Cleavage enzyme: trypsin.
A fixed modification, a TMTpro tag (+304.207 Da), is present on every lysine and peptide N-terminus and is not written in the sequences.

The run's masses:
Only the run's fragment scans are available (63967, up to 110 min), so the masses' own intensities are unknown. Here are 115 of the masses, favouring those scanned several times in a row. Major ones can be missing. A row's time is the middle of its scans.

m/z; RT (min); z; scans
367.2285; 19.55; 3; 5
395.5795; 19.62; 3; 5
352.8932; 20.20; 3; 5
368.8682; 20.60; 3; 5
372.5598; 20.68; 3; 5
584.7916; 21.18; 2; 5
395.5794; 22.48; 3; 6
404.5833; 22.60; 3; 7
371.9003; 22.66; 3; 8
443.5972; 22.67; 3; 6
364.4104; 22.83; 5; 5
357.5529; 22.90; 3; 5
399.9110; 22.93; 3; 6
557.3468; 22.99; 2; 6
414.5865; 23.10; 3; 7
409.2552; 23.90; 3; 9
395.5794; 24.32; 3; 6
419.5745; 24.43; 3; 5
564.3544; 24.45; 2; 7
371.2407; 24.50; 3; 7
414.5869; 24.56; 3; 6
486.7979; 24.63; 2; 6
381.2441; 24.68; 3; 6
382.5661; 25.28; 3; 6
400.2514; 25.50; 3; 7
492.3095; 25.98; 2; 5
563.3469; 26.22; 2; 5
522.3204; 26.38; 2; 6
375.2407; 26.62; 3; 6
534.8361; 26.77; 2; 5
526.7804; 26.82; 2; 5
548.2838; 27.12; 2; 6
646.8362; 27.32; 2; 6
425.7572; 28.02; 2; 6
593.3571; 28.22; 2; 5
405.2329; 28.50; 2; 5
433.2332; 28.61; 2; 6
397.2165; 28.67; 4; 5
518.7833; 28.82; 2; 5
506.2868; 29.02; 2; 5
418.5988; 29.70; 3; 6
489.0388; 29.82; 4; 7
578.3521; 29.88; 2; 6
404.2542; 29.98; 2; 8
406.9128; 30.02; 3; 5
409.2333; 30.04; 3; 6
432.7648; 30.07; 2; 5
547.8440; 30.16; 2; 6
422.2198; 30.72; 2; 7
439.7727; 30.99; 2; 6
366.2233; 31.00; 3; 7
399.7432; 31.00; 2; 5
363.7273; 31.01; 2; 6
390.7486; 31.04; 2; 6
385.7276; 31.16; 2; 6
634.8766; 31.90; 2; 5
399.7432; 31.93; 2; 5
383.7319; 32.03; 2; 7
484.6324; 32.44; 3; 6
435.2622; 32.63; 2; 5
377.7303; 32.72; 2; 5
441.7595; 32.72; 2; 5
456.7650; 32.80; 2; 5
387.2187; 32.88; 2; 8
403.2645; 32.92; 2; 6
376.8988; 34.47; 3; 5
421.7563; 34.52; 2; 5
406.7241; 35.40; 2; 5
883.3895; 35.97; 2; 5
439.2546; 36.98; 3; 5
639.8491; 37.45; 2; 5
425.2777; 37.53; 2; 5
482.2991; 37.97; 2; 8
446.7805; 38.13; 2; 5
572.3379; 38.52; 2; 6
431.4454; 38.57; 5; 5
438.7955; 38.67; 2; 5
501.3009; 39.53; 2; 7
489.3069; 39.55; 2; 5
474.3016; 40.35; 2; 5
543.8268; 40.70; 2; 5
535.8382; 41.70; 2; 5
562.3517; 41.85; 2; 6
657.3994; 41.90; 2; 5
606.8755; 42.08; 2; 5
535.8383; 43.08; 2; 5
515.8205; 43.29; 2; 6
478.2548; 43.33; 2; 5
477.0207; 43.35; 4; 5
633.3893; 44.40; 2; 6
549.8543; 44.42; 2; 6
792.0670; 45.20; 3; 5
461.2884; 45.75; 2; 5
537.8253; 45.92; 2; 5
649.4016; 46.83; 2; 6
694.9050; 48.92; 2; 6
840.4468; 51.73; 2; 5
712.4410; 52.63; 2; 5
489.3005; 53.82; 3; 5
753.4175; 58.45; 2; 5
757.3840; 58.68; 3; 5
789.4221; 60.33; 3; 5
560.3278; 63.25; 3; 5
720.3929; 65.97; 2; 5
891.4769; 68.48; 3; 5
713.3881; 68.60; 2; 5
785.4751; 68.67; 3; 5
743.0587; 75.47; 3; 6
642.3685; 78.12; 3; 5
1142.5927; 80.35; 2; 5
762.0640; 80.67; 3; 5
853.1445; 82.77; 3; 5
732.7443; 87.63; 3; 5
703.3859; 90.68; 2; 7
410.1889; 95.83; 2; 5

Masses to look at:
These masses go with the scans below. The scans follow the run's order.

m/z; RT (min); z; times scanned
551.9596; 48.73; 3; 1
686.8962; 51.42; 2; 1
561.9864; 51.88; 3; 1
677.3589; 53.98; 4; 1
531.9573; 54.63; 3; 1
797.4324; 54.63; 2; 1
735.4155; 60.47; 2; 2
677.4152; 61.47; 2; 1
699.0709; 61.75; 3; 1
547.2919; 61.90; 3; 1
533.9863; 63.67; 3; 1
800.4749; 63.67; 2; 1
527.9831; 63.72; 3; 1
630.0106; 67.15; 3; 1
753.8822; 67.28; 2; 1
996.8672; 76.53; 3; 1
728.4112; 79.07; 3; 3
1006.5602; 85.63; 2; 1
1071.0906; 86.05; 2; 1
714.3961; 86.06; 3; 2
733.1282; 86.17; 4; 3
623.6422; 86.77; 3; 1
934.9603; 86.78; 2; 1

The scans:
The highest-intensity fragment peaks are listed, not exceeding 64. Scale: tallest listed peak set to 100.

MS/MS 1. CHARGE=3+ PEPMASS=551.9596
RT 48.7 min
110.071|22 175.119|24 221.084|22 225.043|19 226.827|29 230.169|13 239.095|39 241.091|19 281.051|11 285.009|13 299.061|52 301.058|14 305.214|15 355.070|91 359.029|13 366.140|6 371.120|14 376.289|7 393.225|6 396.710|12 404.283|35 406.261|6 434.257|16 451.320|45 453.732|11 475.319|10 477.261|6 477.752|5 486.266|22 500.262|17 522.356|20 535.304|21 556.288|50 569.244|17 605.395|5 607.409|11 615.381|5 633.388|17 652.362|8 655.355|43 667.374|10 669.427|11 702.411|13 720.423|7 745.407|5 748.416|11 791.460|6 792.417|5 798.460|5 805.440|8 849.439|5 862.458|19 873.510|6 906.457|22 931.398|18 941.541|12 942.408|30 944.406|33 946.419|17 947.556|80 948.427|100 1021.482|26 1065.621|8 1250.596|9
Interpretation: VTQN(deam)GGHVYFAR
How sure: very strong
Peak labels:
| m/z | ion |
|---|---|
| 175.12 | y1 |
| 393.23 | y3 |
| 556.29 | y4 |
| 655.36 | y5 |
| 792.42 | y6 |
| 396.71 | y6(2+) |
| 849.44 | y7 |
| 906.46 | y8 |
| 453.73 | y8(2+) |
| 1021.48 | y9 |
| 1250.60 | y11 |
| 404.28 | b1 |
| 633.39 | b3 |
| 748.42 | b4 |
| 805.44 | b5 |
| 862.46 | b6 |
| 500.26 | b7(2+) |
| 615.38 | b3-H2O |
| 376.29 | a1 |
| 605.40 | a3 |
| 720.42 | a4 |
| 110.07 | imm(H) |
| 305.21 | intact tag |

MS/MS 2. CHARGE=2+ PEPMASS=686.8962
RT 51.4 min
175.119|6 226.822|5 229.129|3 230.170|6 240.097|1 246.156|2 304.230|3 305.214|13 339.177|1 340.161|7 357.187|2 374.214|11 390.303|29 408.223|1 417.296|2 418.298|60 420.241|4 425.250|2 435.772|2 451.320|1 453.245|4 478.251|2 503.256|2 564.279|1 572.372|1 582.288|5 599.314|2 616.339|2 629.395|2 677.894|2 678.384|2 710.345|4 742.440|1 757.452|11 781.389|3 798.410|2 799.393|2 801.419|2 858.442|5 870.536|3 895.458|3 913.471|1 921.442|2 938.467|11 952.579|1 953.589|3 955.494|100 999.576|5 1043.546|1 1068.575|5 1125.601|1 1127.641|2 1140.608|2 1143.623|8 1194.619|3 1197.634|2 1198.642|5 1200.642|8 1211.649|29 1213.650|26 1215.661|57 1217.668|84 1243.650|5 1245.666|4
Interpretation: LPGGQLEQAR
How sure: very strong
Peak labels:
| m/z | ion |
|---|---|
| 175.12 | y1 |
| 246.16 | y2 |
| 374.21 | y3 |
| 503.26 | y4 |
| 616.34 | y5 |
| 801.42 | y7 |
| 858.44 | y8 |
| 955.49 | y9 |
| 478.25 | y9(2+) |
| 418.30 | b1 |
| 572.37 | b3 |
| 629.40 | b4 |
| 757.45 | b5 |
| 870.54 | b6 |
| 999.58 | b7 |
| 1127.64 | b8 |
| 229.13 | y2-NH3 |
| 357.19 | y3-NH3 |
| 599.31 | y5-NH3 |
| 938.47 | y9-NH3 |
| 390.30 | a1 |
| 677.89 | p-H2O(2+) |
| 678.38 | p-NH3(2+) |
| 340.16 | int PGGQ |
| 453.25 | int PGGQL |
| 582.29 | int PGGQLE |
| 305.21 | intact tag |

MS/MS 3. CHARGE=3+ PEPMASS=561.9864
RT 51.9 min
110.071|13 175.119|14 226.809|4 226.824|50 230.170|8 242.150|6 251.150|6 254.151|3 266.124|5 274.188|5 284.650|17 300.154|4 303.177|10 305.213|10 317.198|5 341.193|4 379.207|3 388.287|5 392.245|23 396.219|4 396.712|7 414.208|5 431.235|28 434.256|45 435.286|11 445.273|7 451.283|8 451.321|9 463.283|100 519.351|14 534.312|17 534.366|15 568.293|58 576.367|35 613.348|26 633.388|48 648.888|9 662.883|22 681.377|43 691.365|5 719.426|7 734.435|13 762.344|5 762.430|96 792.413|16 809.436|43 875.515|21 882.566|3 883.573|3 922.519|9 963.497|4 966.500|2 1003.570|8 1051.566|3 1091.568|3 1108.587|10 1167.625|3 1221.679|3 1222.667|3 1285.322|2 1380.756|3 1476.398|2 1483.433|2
Interpretation: SALGEIQLHQQR
How sure: very strong
Peak labels:
| m/z | ion |
|---|---|
| 175.12 | y1 |
| 303.18 | y2 |
| 431.24 | y3 |
| 568.29 | y4 |
| 284.65 | y4(2+) |
| 681.38 | y5 |
| 341.19 | y5(2+) |
| 809.44 | y6 |
| 922.52 | y7 |
| 1051.57 | y8 |
| 1108.59 | y9 |
| 392.25 | b1 |
| 463.28 | b2 |
| 576.37 | b3 |
| 633.39 | b4 |
| 762.43 | b5 |
| 875.52 | b6 |
| 1003.57 | b7 |
| 414.21 | y3-NH3 |
| 792.41 | y6-NH3 |
| 396.71 | y6-NH3(2+) |
| 445.27 | b2-H2O |
| 435.29 | a2 |
| 734.44 | a5 |
| 242.15 | int IQ |
| 251.15 | int LH |
| 266.12 | int HQ |
| 300.15 | int LGE |
| 379.21 | int QLH |
| 110.07 | imm(H) |
| 305.21 | intact tag |

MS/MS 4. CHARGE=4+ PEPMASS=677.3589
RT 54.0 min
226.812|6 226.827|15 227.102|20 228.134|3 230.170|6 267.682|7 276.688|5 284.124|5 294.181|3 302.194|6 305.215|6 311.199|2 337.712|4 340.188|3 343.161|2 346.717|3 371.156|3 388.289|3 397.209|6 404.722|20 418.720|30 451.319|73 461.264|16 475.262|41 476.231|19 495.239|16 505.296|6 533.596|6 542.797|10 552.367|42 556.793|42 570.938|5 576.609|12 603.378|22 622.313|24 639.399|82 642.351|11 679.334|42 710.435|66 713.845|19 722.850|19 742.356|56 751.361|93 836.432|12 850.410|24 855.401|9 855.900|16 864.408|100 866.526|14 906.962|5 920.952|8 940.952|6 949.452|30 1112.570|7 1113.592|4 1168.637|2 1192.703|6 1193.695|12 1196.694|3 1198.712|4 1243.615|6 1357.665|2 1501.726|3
Interpretation: EAHGHLYMNSGPEIGVASTK
How sure: very strong
Peak labels:
| m/z | ion |
|---|---|
| 451.32 | y1 |
| 552.37 | y2 |
| 276.69 | y2(2+) |
| 639.40 | y3 |
| 710.44 | y4 |
| 866.53 | y6 |
| 505.30 | b2 |
| 642.35 | b3 |
| 836.43 | b5 |
| 418.72 | b5(2+) |
| 475.26 | b6(2+) |
| 1112.57 | b7 |
| 556.79 | b7(2+) |
| 1243.62 | b8 |
| 622.31 | b8(2+) |
| 1357.67 | b9 |
| 679.33 | b9(2+) |
| 722.85 | b10(2+) |
| 1501.73 | b11 |
| 751.36 | b11(2+) |
| 533.60 | b12(3+) |
| 864.41 | b13(2+) |
| 576.61 | b13(3+) |
| 920.95 | b14(2+) |
| 949.45 | b15(2+) |
| 267.68 | y2-H2O(2+) |
| 311.20 | y3-H2O(2+) |
| 346.72 | y4-H2O(2+) |
| 713.85 | b10-H2O(2+) |
| 742.36 | b11-H2O(2+) |
| 855.40 | b13-H2O(2+) |
| 855.90 | b13-NH3(2+) |
| 940.95 | b15-NH3(2+) |
| 227.10 | int PE |
| 228.13 | int GVA |
| 284.12 | int GPE |
| 340.19 | int PEI |
| 371.16 | int SGPE |
| 397.21 | int GPEI |
| 305.22 | intact tag |

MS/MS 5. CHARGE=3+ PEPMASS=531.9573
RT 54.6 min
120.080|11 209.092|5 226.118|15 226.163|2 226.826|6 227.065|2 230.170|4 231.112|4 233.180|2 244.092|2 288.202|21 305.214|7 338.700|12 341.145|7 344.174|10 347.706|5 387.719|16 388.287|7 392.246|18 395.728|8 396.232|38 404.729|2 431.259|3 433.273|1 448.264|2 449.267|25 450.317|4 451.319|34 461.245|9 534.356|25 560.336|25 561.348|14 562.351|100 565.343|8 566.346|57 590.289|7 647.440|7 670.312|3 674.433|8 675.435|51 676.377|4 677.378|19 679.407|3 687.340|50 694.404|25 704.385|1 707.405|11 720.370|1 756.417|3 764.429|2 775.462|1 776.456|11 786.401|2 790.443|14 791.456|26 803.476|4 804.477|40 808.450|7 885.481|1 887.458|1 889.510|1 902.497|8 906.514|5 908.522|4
Interpretation: SPAFTVPESAQR
How sure: very strong
Peak labels:
| m/z | ion |
|---|---|
| 461.25 | y4 |
| 590.29 | y5 |
| 687.34 | y6 |
| 344.17 | y6(2+) |
| 786.40 | y7 |
| 887.46 | y8 |
| 392.25 | b1 |
| 560.34 | b3 |
| 707.41 | b4 |
| 808.45 | b5 |
| 670.31 | y6-NH3 |
| 790.44 | b5-H2O |
| 889.51 | b6-H2O |
| 679.41 | a4 |
| 120.08 | imm(F) |
| 305.21 | intact tag |

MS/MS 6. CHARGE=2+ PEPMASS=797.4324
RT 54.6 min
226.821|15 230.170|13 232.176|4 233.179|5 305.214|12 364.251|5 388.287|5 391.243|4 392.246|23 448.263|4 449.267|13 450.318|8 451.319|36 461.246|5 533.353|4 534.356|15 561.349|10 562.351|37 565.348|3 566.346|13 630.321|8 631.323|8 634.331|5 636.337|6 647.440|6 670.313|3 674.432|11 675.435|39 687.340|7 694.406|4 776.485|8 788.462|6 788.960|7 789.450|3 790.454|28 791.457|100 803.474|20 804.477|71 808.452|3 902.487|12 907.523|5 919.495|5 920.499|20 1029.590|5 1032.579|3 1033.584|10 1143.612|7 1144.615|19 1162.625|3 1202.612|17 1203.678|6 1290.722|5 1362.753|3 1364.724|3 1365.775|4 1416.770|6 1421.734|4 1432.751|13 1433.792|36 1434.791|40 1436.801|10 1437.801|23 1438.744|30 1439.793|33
The same neutral mass as scan 5, in a different charge state and at about the same time. Recurring here: that scan's b1, b5, y4 and y6.
Interpretation: SPAFTVPESAQR
How sure: strong
Peak labels:
| m/z | ion |
|---|---|
| 461.25 | y4 |
| 687.34 | y6 |
| 1202.61 | y11 |
| 392.25 | b1 |
| 808.45 | b5 |
| 907.52 | b6 |
| 670.31 | y6-NH3 |
| 364.25 | a1 |
| 305.21 | intact tag |
Probably mixed in: SGLIEPQDK, charge 2, m/z 797.97; its peaks: b2 449.27, y1 451.32, b3 562.35, y2 566.35, b4 675.44, y3 694.41, y4 791.46, b5 804.48, y5 920.50, b7 1029.59, y6 1033.58, b8 1144.62

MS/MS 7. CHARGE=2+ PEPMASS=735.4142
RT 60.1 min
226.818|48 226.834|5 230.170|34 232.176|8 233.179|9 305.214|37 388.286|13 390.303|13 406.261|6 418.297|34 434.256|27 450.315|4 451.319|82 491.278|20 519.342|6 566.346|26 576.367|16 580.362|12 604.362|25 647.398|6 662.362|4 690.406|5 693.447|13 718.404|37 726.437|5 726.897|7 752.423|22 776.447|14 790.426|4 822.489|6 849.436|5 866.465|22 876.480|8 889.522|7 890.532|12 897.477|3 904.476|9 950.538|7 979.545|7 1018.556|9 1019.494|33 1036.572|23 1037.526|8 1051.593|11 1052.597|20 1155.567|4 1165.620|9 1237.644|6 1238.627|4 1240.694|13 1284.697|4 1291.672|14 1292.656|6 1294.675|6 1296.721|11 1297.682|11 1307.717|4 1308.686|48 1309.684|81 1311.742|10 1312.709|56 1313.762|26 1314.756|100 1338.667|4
Interpretation: EGINWDK
How sure: very strong
Peak labels:
| m/z | ion |
|---|---|
| 451.32 | y1 |
| 566.35 | y2 |
| 752.42 | y3 |
| 866.47 | y4 |
| 979.55 | y5 |
| 1036.57 | y6 |
| 434.26 | b1 |
| 491.28 | b2 |
| 604.36 | b3 |
| 718.40 | b4 |
| 904.48 | b5 |
| 849.44 | y4-NH3 |
| 1018.56 | y6-H2O |
| 406.26 | a1 |
| 576.37 | a3 |
| 690.41 | a4 |
| 726.90 | p-NH3(2+) |
| 305.21 | intact tag |
Probably mixed in: ITQELEK, charge 2, m/z 734.95; its peaks: b2 519.34, y2 580.36, y3 693.45, b4 776.45, y4 822.49, y6 1051.59

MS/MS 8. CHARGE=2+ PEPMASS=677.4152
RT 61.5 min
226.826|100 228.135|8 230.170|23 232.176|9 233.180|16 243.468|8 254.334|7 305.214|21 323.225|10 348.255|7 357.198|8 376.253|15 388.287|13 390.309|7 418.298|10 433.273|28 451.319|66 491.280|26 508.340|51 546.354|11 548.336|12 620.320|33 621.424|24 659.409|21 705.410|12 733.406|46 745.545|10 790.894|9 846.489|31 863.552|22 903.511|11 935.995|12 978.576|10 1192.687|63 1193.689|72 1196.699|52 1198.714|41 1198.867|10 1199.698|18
Interpretation: ADEILGK
How sure: strong
Not ruled out: ADELLGK (very weak)
Peak labels for the leading candidate:
| m/z | ion |
|---|---|
| 451.32 | y1 |
| 508.34 | y2 |
| 621.42 | y3 |
| 863.55 | y5 |
| 978.58 | y6 |
| 376.25 | b1 |
| 491.28 | b2 |
| 620.32 | b3 |
| 733.41 | b4 |
| 846.49 | b5 |
| 903.51 | b6 |
| 348.26 | a1 |
| 705.41 | a4 |
| 305.21 | intact tag |

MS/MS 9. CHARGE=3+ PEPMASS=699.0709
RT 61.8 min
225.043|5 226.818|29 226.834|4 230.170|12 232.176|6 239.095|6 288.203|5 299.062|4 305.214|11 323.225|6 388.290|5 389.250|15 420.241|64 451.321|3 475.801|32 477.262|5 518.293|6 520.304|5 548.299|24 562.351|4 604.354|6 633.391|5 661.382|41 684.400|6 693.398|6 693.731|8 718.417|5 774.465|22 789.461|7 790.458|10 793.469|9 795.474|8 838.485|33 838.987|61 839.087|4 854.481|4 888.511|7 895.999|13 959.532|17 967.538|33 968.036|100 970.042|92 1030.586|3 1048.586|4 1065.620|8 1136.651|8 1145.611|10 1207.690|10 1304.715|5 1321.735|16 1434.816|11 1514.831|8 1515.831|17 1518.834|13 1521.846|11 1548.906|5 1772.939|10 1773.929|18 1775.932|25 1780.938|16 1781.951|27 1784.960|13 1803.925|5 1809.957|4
Interpretation: N(deam)GALLNAADKETLR
How sure: very strong
Peak labels:
| m/z | ion |
|---|---|
| 288.20 | y2 |
| 389.25 | y3 |
| 518.29 | y4 |
| 475.80 | y5(2+) |
| 1065.62 | y6 |
| 1136.65 | y7 |
| 1207.69 | y8 |
| 604.35 | y8(2+) |
| 1321.74 | y9 |
| 1434.82 | y10 |
| 838.49 | y13(2+) |
| 420.24 | b1 |
| 477.26 | b2 |
| 548.30 | b3 |
| 661.38 | b4 |
| 774.47 | b5 |
| 888.51 | b6 |
| 1030.59 | b8 |
| 1145.61 | b9 |
| 789.46 | b10(2+) |
| 1048.59 | y6-NH3 |
| 1304.72 | y9-NH3 |
| 896.00 | b12-NH3(2+) |
| 520.30 | a3 |
| 633.39 | a4 |
| 693.40 | p-NH3(3+) |
| 305.21 | intact tag |
| 693.73 | p-NH3(3+) M+1 |
| 838.99 | y13(2+) M+1 |

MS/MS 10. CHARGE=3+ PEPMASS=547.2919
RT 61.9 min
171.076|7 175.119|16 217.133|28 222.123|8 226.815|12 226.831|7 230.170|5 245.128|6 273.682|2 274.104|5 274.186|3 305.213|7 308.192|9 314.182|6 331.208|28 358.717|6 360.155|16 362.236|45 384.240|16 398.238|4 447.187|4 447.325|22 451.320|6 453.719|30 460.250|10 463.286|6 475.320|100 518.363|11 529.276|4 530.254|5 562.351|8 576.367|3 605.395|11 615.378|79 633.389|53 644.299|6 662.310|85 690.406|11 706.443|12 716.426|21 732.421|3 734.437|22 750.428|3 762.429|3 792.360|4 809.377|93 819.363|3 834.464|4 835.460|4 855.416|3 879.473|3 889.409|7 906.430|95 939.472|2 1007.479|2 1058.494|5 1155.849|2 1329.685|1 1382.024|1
Interpretation: GLASTPFDSEGVR
How sure: very strong
Peak labels:
| m/z | ion |
|---|---|
| 175.12 | y1 |
| 274.19 | y2 |
| 331.21 | y3 |
| 460.25 | y4 |
| 662.31 | y6 |
| 809.38 | y7 |
| 906.43 | y8 |
| 453.72 | y8(2+) |
| 1007.48 | y9 |
| 362.24 | b1 |
| 475.32 | b2 |
| 633.39 | b4 |
| 734.44 | b5 |
| 314.18 | y3-NH3 |
| 529.28 | y5-H2O |
| 530.25 | y5-NH3 |
| 644.30 | y6-H2O |
| 889.41 | y8-NH3 |
| 615.38 | b4-H2O |
| 716.43 | b5-H2O |
| 447.33 | a2 |
| 518.36 | a3 |
| 605.40 | a4 |
| 706.44 | a5 |
| 217.13 | int PF-CO |
| 245.13 | int PF |
| 274.10 | int SEG |
| 360.16 | int PFD |
| 447.19 | int PFDS |
| 305.21 | intact tag |

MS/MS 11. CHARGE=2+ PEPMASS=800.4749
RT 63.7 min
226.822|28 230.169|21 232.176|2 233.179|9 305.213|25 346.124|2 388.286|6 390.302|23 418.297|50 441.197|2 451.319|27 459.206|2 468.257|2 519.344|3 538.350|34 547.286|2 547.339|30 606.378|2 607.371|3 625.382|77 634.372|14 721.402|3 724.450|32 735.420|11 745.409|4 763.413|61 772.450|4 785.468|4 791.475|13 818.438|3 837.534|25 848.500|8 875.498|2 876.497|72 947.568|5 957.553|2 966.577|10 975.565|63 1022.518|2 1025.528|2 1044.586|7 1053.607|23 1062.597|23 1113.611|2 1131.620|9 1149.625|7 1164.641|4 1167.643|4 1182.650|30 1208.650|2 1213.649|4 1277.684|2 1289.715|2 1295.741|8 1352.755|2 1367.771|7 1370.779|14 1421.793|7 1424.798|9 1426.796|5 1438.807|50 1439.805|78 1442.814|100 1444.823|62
Interpretation: IESELVSSK
How sure: very strong
Peak labels:
| m/z | ion |
|---|---|
| 451.32 | y1 |
| 538.35 | y2 |
| 625.38 | y3 |
| 724.45 | y4 |
| 837.53 | y5 |
| 966.58 | y6 |
| 1053.61 | y7 |
| 1182.65 | y8 |
| 418.30 | b1 |
| 547.34 | b2 |
| 634.37 | b3 |
| 763.41 | b4 |
| 876.50 | b5 |
| 975.57 | b6 |
| 1062.60 | b7 |
| 1149.63 | b8 |
| 607.37 | y3-H2O |
| 1164.64 | y8-H2O |
| 745.41 | b4-H2O |
| 957.55 | b6-H2O |
| 1044.59 | b7-H2O |
| 1131.62 | b8-H2O |
| 390.30 | a1 |
| 519.34 | a2 |
| 606.38 | a3 |
| 735.42 | a4 |
| 848.50 | a5 |
| 947.57 | a6 |
| 791.48 | p-H2O(2+) |
| 346.12 | int ESE |
| 459.21 | int ESEL |
| 305.21 | intact tag |

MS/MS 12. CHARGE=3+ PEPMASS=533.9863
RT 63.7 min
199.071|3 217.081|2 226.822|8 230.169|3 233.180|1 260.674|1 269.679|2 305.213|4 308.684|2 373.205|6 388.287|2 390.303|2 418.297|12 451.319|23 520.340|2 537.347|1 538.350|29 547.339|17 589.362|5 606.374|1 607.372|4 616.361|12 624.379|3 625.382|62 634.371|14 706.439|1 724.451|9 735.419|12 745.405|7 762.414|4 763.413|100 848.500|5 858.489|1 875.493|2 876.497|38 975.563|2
The same neutral mass as scan 11, at another charge and at about the same time. Shared peaks include scan 11's b3, b4, b5, b6, y1, y2, y3 and y4.
Interpretation: IESELVSSK
How sure: very strong
Peak labels:
| m/z | ion |
|---|---|
| 451.32 | y1 |
| 538.35 | y2 |
| 269.68 | y2(2+) |
| 625.38 | y3 |
| 724.45 | y4 |
| 418.30 | b1 |
| 547.34 | b2 |
| 634.37 | b3 |
| 763.41 | b4 |
| 876.50 | b5 |
| 975.56 | b6 |
| 520.34 | y2-H2O |
| 260.67 | y2-H2O(2+) |
| 607.37 | y3-H2O |
| 706.44 | y4-H2O |
| 616.36 | b3-H2O |
| 745.41 | b4-H2O |
| 858.49 | b5-H2O |
| 390.30 | a1 |
| 606.37 | a3 |
| 735.42 | a4 |
| 848.50 | a5 |
| 199.07 | int ES-H2O |
| 217.08 | int ES |
| 305.21 | intact tag |

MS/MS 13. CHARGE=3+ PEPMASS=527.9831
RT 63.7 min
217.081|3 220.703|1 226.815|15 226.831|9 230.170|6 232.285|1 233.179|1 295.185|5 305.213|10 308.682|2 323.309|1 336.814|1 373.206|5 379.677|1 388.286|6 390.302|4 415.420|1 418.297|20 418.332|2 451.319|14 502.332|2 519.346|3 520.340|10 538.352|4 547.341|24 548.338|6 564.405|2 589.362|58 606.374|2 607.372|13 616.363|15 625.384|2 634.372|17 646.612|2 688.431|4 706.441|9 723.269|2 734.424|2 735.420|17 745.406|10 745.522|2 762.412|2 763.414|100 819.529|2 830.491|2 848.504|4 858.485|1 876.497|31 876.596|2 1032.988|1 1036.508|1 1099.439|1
Interpretation: no confident match

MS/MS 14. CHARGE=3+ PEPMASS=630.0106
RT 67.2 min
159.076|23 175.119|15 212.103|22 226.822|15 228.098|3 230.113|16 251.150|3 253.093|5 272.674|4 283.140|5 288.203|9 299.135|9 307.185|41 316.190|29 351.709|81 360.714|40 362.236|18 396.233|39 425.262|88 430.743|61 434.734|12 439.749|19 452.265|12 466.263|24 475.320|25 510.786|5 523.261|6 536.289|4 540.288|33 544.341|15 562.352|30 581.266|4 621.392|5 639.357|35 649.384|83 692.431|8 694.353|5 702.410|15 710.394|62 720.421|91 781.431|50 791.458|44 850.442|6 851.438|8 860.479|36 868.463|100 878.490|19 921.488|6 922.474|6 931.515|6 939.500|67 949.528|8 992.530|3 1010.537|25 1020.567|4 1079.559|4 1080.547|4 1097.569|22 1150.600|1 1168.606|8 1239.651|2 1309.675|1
Interpretation: GLSSAASAASAAVDHIR
How sure: very strong
Peak labels:
| m/z | ion |
|---|---|
| 175.12 | y1 |
| 288.20 | y2 |
| 425.26 | y3 |
| 540.29 | y4 |
| 639.36 | y5 |
| 710.39 | y6 |
| 781.43 | y7 |
| 868.46 | y8 |
| 434.73 | y8(2+) |
| 939.50 | y9 |
| 1010.54 | y10 |
| 1097.57 | y11 |
| 1168.61 | y12 |
| 1239.65 | y13 |
| 362.24 | b1 |
| 475.32 | b2 |
| 562.35 | b3 |
| 649.38 | b4 |
| 720.42 | b5 |
| 791.46 | b6 |
| 878.49 | b7 |
| 949.53 | b8 |
| 1020.57 | b9 |
| 523.26 | y4-NH3 |
| 851.44 | y8-NH3 |
| 921.49 | y9-H2O |
| 922.47 | y9-NH3 |
| 992.53 | y10-H2O |
| 1079.56 | y11-H2O |
| 1080.55 | y11-NH3 |
| 1150.60 | y12-H2O |
| 544.34 | b3-H2O |
| 702.41 | b5-H2O |
| 860.48 | b7-H2O |
| 931.52 | b8-H2O |
| 621.39 | a4 |
| 692.43 | a5 |
| 159.08 | int SA |
| 212.10 | int SAA-H2O |
| 230.11 | int SAA |
| 251.15 | int HI |
| 253.09 | int DH |

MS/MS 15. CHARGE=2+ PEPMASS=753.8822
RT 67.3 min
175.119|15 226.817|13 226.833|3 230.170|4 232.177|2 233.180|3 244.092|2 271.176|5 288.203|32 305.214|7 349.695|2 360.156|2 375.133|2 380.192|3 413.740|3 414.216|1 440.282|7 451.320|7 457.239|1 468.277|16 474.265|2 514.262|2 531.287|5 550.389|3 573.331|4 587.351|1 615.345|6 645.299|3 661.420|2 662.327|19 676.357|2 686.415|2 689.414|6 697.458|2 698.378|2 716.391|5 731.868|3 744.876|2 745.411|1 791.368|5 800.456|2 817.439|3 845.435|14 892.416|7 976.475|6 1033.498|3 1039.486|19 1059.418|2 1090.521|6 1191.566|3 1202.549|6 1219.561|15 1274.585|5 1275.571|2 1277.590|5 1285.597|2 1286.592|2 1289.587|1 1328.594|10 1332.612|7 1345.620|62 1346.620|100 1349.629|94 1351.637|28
Interpretation: YFTEMGGEIR
How sure: very strong
Peak labels:
| m/z | ion |
|---|---|
| 175.12 | y1 |
| 288.20 | y2 |
| 474.27 | y4 |
| 531.29 | y5 |
| 662.33 | y6 |
| 791.37 | y7 |
| 892.42 | y8 |
| 1039.49 | y9 |
| 468.28 | b1 |
| 615.35 | b2 |
| 716.39 | b3 |
| 845.44 | b4 |
| 976.48 | b5 |
| 1033.50 | b6 |
| 1090.52 | b7 |
| 1219.56 | b8 |
| 271.18 | y2-NH3 |
| 457.24 | y4-NH3 |
| 514.26 | y5-NH3 |
| 645.30 | y6-NH3 |
| 698.38 | b3-H2O |
| 440.28 | a1 |
| 587.35 | a2 |
| 817.44 | a4 |
| 1191.57 | a8 |
| 744.88 | p-H2O(2+) |
| 244.09 | int GGE |
| 375.13 | int EMGG |
| 305.21 | intact tag |

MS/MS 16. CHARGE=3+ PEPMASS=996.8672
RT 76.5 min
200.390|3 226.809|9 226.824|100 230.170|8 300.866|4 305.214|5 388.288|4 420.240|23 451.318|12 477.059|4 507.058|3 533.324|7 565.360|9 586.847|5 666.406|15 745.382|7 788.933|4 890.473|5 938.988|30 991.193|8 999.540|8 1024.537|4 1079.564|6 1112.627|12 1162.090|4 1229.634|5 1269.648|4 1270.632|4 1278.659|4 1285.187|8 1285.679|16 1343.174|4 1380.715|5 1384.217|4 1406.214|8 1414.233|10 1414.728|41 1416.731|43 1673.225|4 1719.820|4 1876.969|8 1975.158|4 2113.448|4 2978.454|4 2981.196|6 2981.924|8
Interpretation: DIGIEAIRPNGYTGDIGFETNK
How sure: strong
Peak labels:
| m/z | ion |
|---|---|
| 451.32 | y1 |
| 565.36 | y2 |
| 666.41 | y3 |
| 999.54 | y6 |
| 1112.63 | y7 |
| 1285.19 | y21(2+) |
| 420.24 | b1 |
| 533.32 | b2 |
| 586.85 | b8(2+) |
| 1876.97 | b15 |
| 938.99 | b15(2+) |
| 1162.09 | b19(2+) |
| 1269.65 | b21(2+) |
| 991.19 | p-NH3(3+) |
| 305.21 | intact tag |
| 1285.68 | y21(2+) M+1 |

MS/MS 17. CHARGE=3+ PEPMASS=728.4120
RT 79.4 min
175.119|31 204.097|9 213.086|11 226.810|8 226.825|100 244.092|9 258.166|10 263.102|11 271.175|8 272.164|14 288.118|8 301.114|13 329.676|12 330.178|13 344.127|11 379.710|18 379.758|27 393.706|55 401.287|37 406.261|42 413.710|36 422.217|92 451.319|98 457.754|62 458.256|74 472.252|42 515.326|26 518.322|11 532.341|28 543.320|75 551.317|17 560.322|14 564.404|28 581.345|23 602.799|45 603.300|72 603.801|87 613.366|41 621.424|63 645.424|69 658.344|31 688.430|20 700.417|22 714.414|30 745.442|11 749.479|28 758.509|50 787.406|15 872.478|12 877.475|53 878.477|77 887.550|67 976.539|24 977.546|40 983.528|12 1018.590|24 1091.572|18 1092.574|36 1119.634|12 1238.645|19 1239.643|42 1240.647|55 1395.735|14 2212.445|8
Interpretation: VQIIEMTEGEGAGIK
How sure: very strong
Peak labels:
| m/z | ion |
|---|---|
| 451.32 | y1 |
| 564.40 | y2 |
| 621.42 | y3 |
| 749.48 | y5 |
| 532.34 | b2 |
| 645.42 | b3 |
| 758.51 | b4 |
| 887.55 | b5 |
| 1018.59 | b6 |
| 1119.63 | b7 |
| 244.09 | int GEG |
| 288.12 | int TEG |

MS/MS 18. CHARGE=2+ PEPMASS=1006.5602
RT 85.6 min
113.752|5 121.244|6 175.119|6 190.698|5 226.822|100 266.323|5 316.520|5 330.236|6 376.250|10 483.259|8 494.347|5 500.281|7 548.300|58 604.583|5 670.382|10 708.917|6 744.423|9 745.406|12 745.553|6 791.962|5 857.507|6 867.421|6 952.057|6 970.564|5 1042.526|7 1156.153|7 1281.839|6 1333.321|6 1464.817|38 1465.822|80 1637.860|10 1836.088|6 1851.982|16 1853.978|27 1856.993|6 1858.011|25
Interpretation: AGDPVILWGEGLPVER
How sure: very strong
Peak labels:
| m/z | ion |
|---|---|
| 175.12 | y1 |
| 500.28 | y4 |
| 670.38 | y6 |
| 1042.53 | y9 |
| 1464.82 | y13 |
| 376.25 | b1 |
| 548.30 | b3 |
| 744.42 | b5 |
| 857.51 | b6 |
| 483.26 | y4-NH3 |

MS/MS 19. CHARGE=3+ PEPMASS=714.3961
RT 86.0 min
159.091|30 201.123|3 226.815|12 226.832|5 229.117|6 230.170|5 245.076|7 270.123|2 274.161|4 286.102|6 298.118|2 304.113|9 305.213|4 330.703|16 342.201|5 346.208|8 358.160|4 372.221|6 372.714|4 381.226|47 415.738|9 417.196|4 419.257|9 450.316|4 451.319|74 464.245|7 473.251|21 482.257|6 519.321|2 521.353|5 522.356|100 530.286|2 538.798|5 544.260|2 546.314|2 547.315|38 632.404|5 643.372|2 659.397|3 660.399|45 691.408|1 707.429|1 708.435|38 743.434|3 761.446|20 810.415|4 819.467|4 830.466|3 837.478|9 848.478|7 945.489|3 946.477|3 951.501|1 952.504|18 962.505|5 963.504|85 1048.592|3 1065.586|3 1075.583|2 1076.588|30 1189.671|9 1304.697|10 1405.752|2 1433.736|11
Interpretation: NQLTSDLLDEWAK
How sure: very strong
Peak labels:
| m/z | ion |
|---|---|
| 451.32 | y1 |
| 522.36 | y2 |
| 708.44 | y3 |
| 837.48 | y4 |
| 952.50 | y5 |
| 1065.59 | y6 |
| 419.26 | b1 |
| 547.32 | b2 |
| 660.40 | b3 |
| 761.45 | b4 |
| 848.48 | b5 |
| 963.50 | b6 |
| 1076.59 | b7 |
| 1189.67 | b8 |
| 1304.70 | b9 |
| 1433.74 | b10 |
| 691.41 | y3-NH3 |
| 346.21 | y3-NH3(2+) |
| 819.47 | y4-H2O |
| 530.29 | b2-NH3 |
| 643.37 | b3-NH3 |
| 743.43 | b4-H2O |
| 830.47 | b5-H2O |
| 945.49 | b6-H2O |
| 946.48 | b6-NH3 |
| 519.32 | a2 |
| 632.40 | a3 |
| 1048.59 | a7 |
| 1405.75 | a10 |
| 201.12 | int DL-CO |
| 229.12 | int DL |
| 245.08 | int DE |
| 286.10 | int TSD-H2O |
| 304.11 | int TSD |
| 342.20 | int DLL |
| 358.16 | int LDE |
| 417.20 | int LTSD |
| 159.09 | imm(W) |
| 305.21 | intact tag |

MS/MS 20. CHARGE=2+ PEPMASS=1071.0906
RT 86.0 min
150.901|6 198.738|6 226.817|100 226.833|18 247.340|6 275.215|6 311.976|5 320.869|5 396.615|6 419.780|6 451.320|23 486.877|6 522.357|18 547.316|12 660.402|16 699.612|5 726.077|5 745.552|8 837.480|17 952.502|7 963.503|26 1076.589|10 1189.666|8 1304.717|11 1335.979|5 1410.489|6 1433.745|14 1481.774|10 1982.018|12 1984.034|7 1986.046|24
Same neutral mass as scan 19, in a different charge state and at about the same time. The peaks in common include that scan's b7, b8, b9, b10, y1, y2, y4 and y5.
Interpretation: NQLTSDLLDEWAK
How sure: very strong
Peak labels:
| m/z | ion |
|---|---|
| 451.32 | y1 |
| 522.36 | y2 |
| 837.48 | y4 |
| 952.50 | y5 |
| 1481.77 | y10 |
| 547.32 | b2 |
| 660.40 | b3 |
| 963.50 | b6 |
| 1076.59 | b7 |
| 1189.67 | b8 |
| 1304.72 | b9 |
| 1433.75 | b10 |

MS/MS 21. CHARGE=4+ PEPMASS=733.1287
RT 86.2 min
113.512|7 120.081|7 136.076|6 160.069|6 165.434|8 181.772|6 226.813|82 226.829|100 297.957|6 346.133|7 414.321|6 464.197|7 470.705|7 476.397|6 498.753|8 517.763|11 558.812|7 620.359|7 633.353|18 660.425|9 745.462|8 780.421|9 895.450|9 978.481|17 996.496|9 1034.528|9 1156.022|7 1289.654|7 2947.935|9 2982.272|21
Interpretation: AQEFDTILSDIEM(ox)PHM(ox)NGLK
How sure: strong
Peak labels:
| m/z | ion |
|---|---|
| 558.81 | y7(2+) |
| 633.35 | b3 |
| 780.42 | b4 |
| 895.45 | b5 |
| 996.50 | b6 |
| 978.48 | b6-H2O |
| 120.08 | imm(F) |

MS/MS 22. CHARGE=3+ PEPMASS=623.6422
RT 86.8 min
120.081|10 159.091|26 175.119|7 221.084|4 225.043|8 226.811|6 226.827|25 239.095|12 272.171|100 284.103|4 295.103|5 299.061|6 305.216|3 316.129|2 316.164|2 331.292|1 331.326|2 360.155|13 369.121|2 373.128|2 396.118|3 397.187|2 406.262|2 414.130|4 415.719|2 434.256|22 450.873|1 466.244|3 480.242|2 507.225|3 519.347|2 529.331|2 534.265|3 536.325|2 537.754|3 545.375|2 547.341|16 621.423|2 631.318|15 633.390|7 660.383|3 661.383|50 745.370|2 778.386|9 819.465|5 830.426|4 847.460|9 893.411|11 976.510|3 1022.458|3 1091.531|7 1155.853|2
Interpretation: ELNWEDFPFDPR
How sure: very strong
Peak labels:
| m/z | ion |
|---|---|
| 175.12 | y1 |
| 272.17 | y2 |
| 534.27 | y4 |
| 631.32 | y5 |
| 316.16 | y5(2+) |
| 778.39 | y6 |
| 893.41 | y7 |
| 1022.46 | y8 |
| 434.26 | b1 |
| 547.34 | b2 |
| 661.38 | b3 |
| 847.46 | b4 |
| 976.51 | b5 |
| 1091.53 | b6 |
| 529.33 | b2-H2O |
| 406.26 | a1 |
| 519.35 | a2 |
| 633.39 | a3 |
| 819.47 | a4 |
| 316.13 | int WE |
| 360.16 | int DFP |
| 507.23 | int DFPF |
| 120.08 | imm(F) |
| 159.09 | imm(W) |
| 305.22 | intact tag |

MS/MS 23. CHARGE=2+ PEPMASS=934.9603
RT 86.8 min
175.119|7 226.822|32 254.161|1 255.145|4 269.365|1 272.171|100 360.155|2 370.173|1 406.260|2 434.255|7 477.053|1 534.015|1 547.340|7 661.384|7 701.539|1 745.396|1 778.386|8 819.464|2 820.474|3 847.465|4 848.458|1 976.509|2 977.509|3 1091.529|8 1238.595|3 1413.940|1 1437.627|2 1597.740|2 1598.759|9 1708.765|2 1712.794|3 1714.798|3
The same neutral mass as scan 22, in a different charge state and at about the same time. The peaks in common include scan 22's b2, b3, b4, b5, b6, y1, y2 and y6.
Interpretation: ELNWEDFPFDPR
How sure: very strong
Peak labels:
| m/z | ion |
|---|---|
| 175.12 | y1 |
| 272.17 | y2 |
| 778.39 | y6 |
| 434.26 | b1 |
| 547.34 | b2 |
| 661.38 | b3 |
| 847.47 | b4 |
| 976.51 | b5 |
| 1091.53 | b6 |
| 1238.60 | b7 |
| 1597.74 | b10 |
| 254.16 | y2-H2O |
| 255.15 | y2-NH3 |
| 370.17 | y3-NH3 |
| 406.26 | a1 |
| 819.46 | a4 |
| 360.16 | int DFP |

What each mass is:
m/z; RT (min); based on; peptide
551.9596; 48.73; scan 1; VTQN(deam)GGHVYFAR
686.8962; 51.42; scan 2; LPGGQLEQAR
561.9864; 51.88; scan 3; SALGEIQLHQQR
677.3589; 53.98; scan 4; EAHGHLYMNSGPEIGVASTK
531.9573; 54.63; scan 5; SPAFTVPESAQR
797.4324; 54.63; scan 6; SPAFTVPESAQR
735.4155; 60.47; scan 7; EGINWDK
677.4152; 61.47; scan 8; ADEILGK
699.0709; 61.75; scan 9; N(deam)GALLNAADKETLR
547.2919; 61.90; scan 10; GLASTPFDSEGVR
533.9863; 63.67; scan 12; IESELVSSK
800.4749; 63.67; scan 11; IESELVSSK
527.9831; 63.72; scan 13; unassigned
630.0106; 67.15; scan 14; GLSSAASAASAAVDHIR
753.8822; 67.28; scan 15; YFTEMGGEIR
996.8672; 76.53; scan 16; DIGIEAIRPNGYTGDIGFETNK
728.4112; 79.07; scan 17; VQIIEMTEGEGAGIK
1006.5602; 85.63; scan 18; AGDPVILWGEGLPVER
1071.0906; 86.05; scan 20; NQLTSDLLDEWAK
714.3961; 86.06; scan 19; NQLTSDLLDEWAK
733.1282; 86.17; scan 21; AQEFDTILSDIEM(ox)PHM(ox)NGLK
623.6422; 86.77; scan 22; ELNWEDFPFDPR
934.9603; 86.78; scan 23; ELNWEDFPFDPR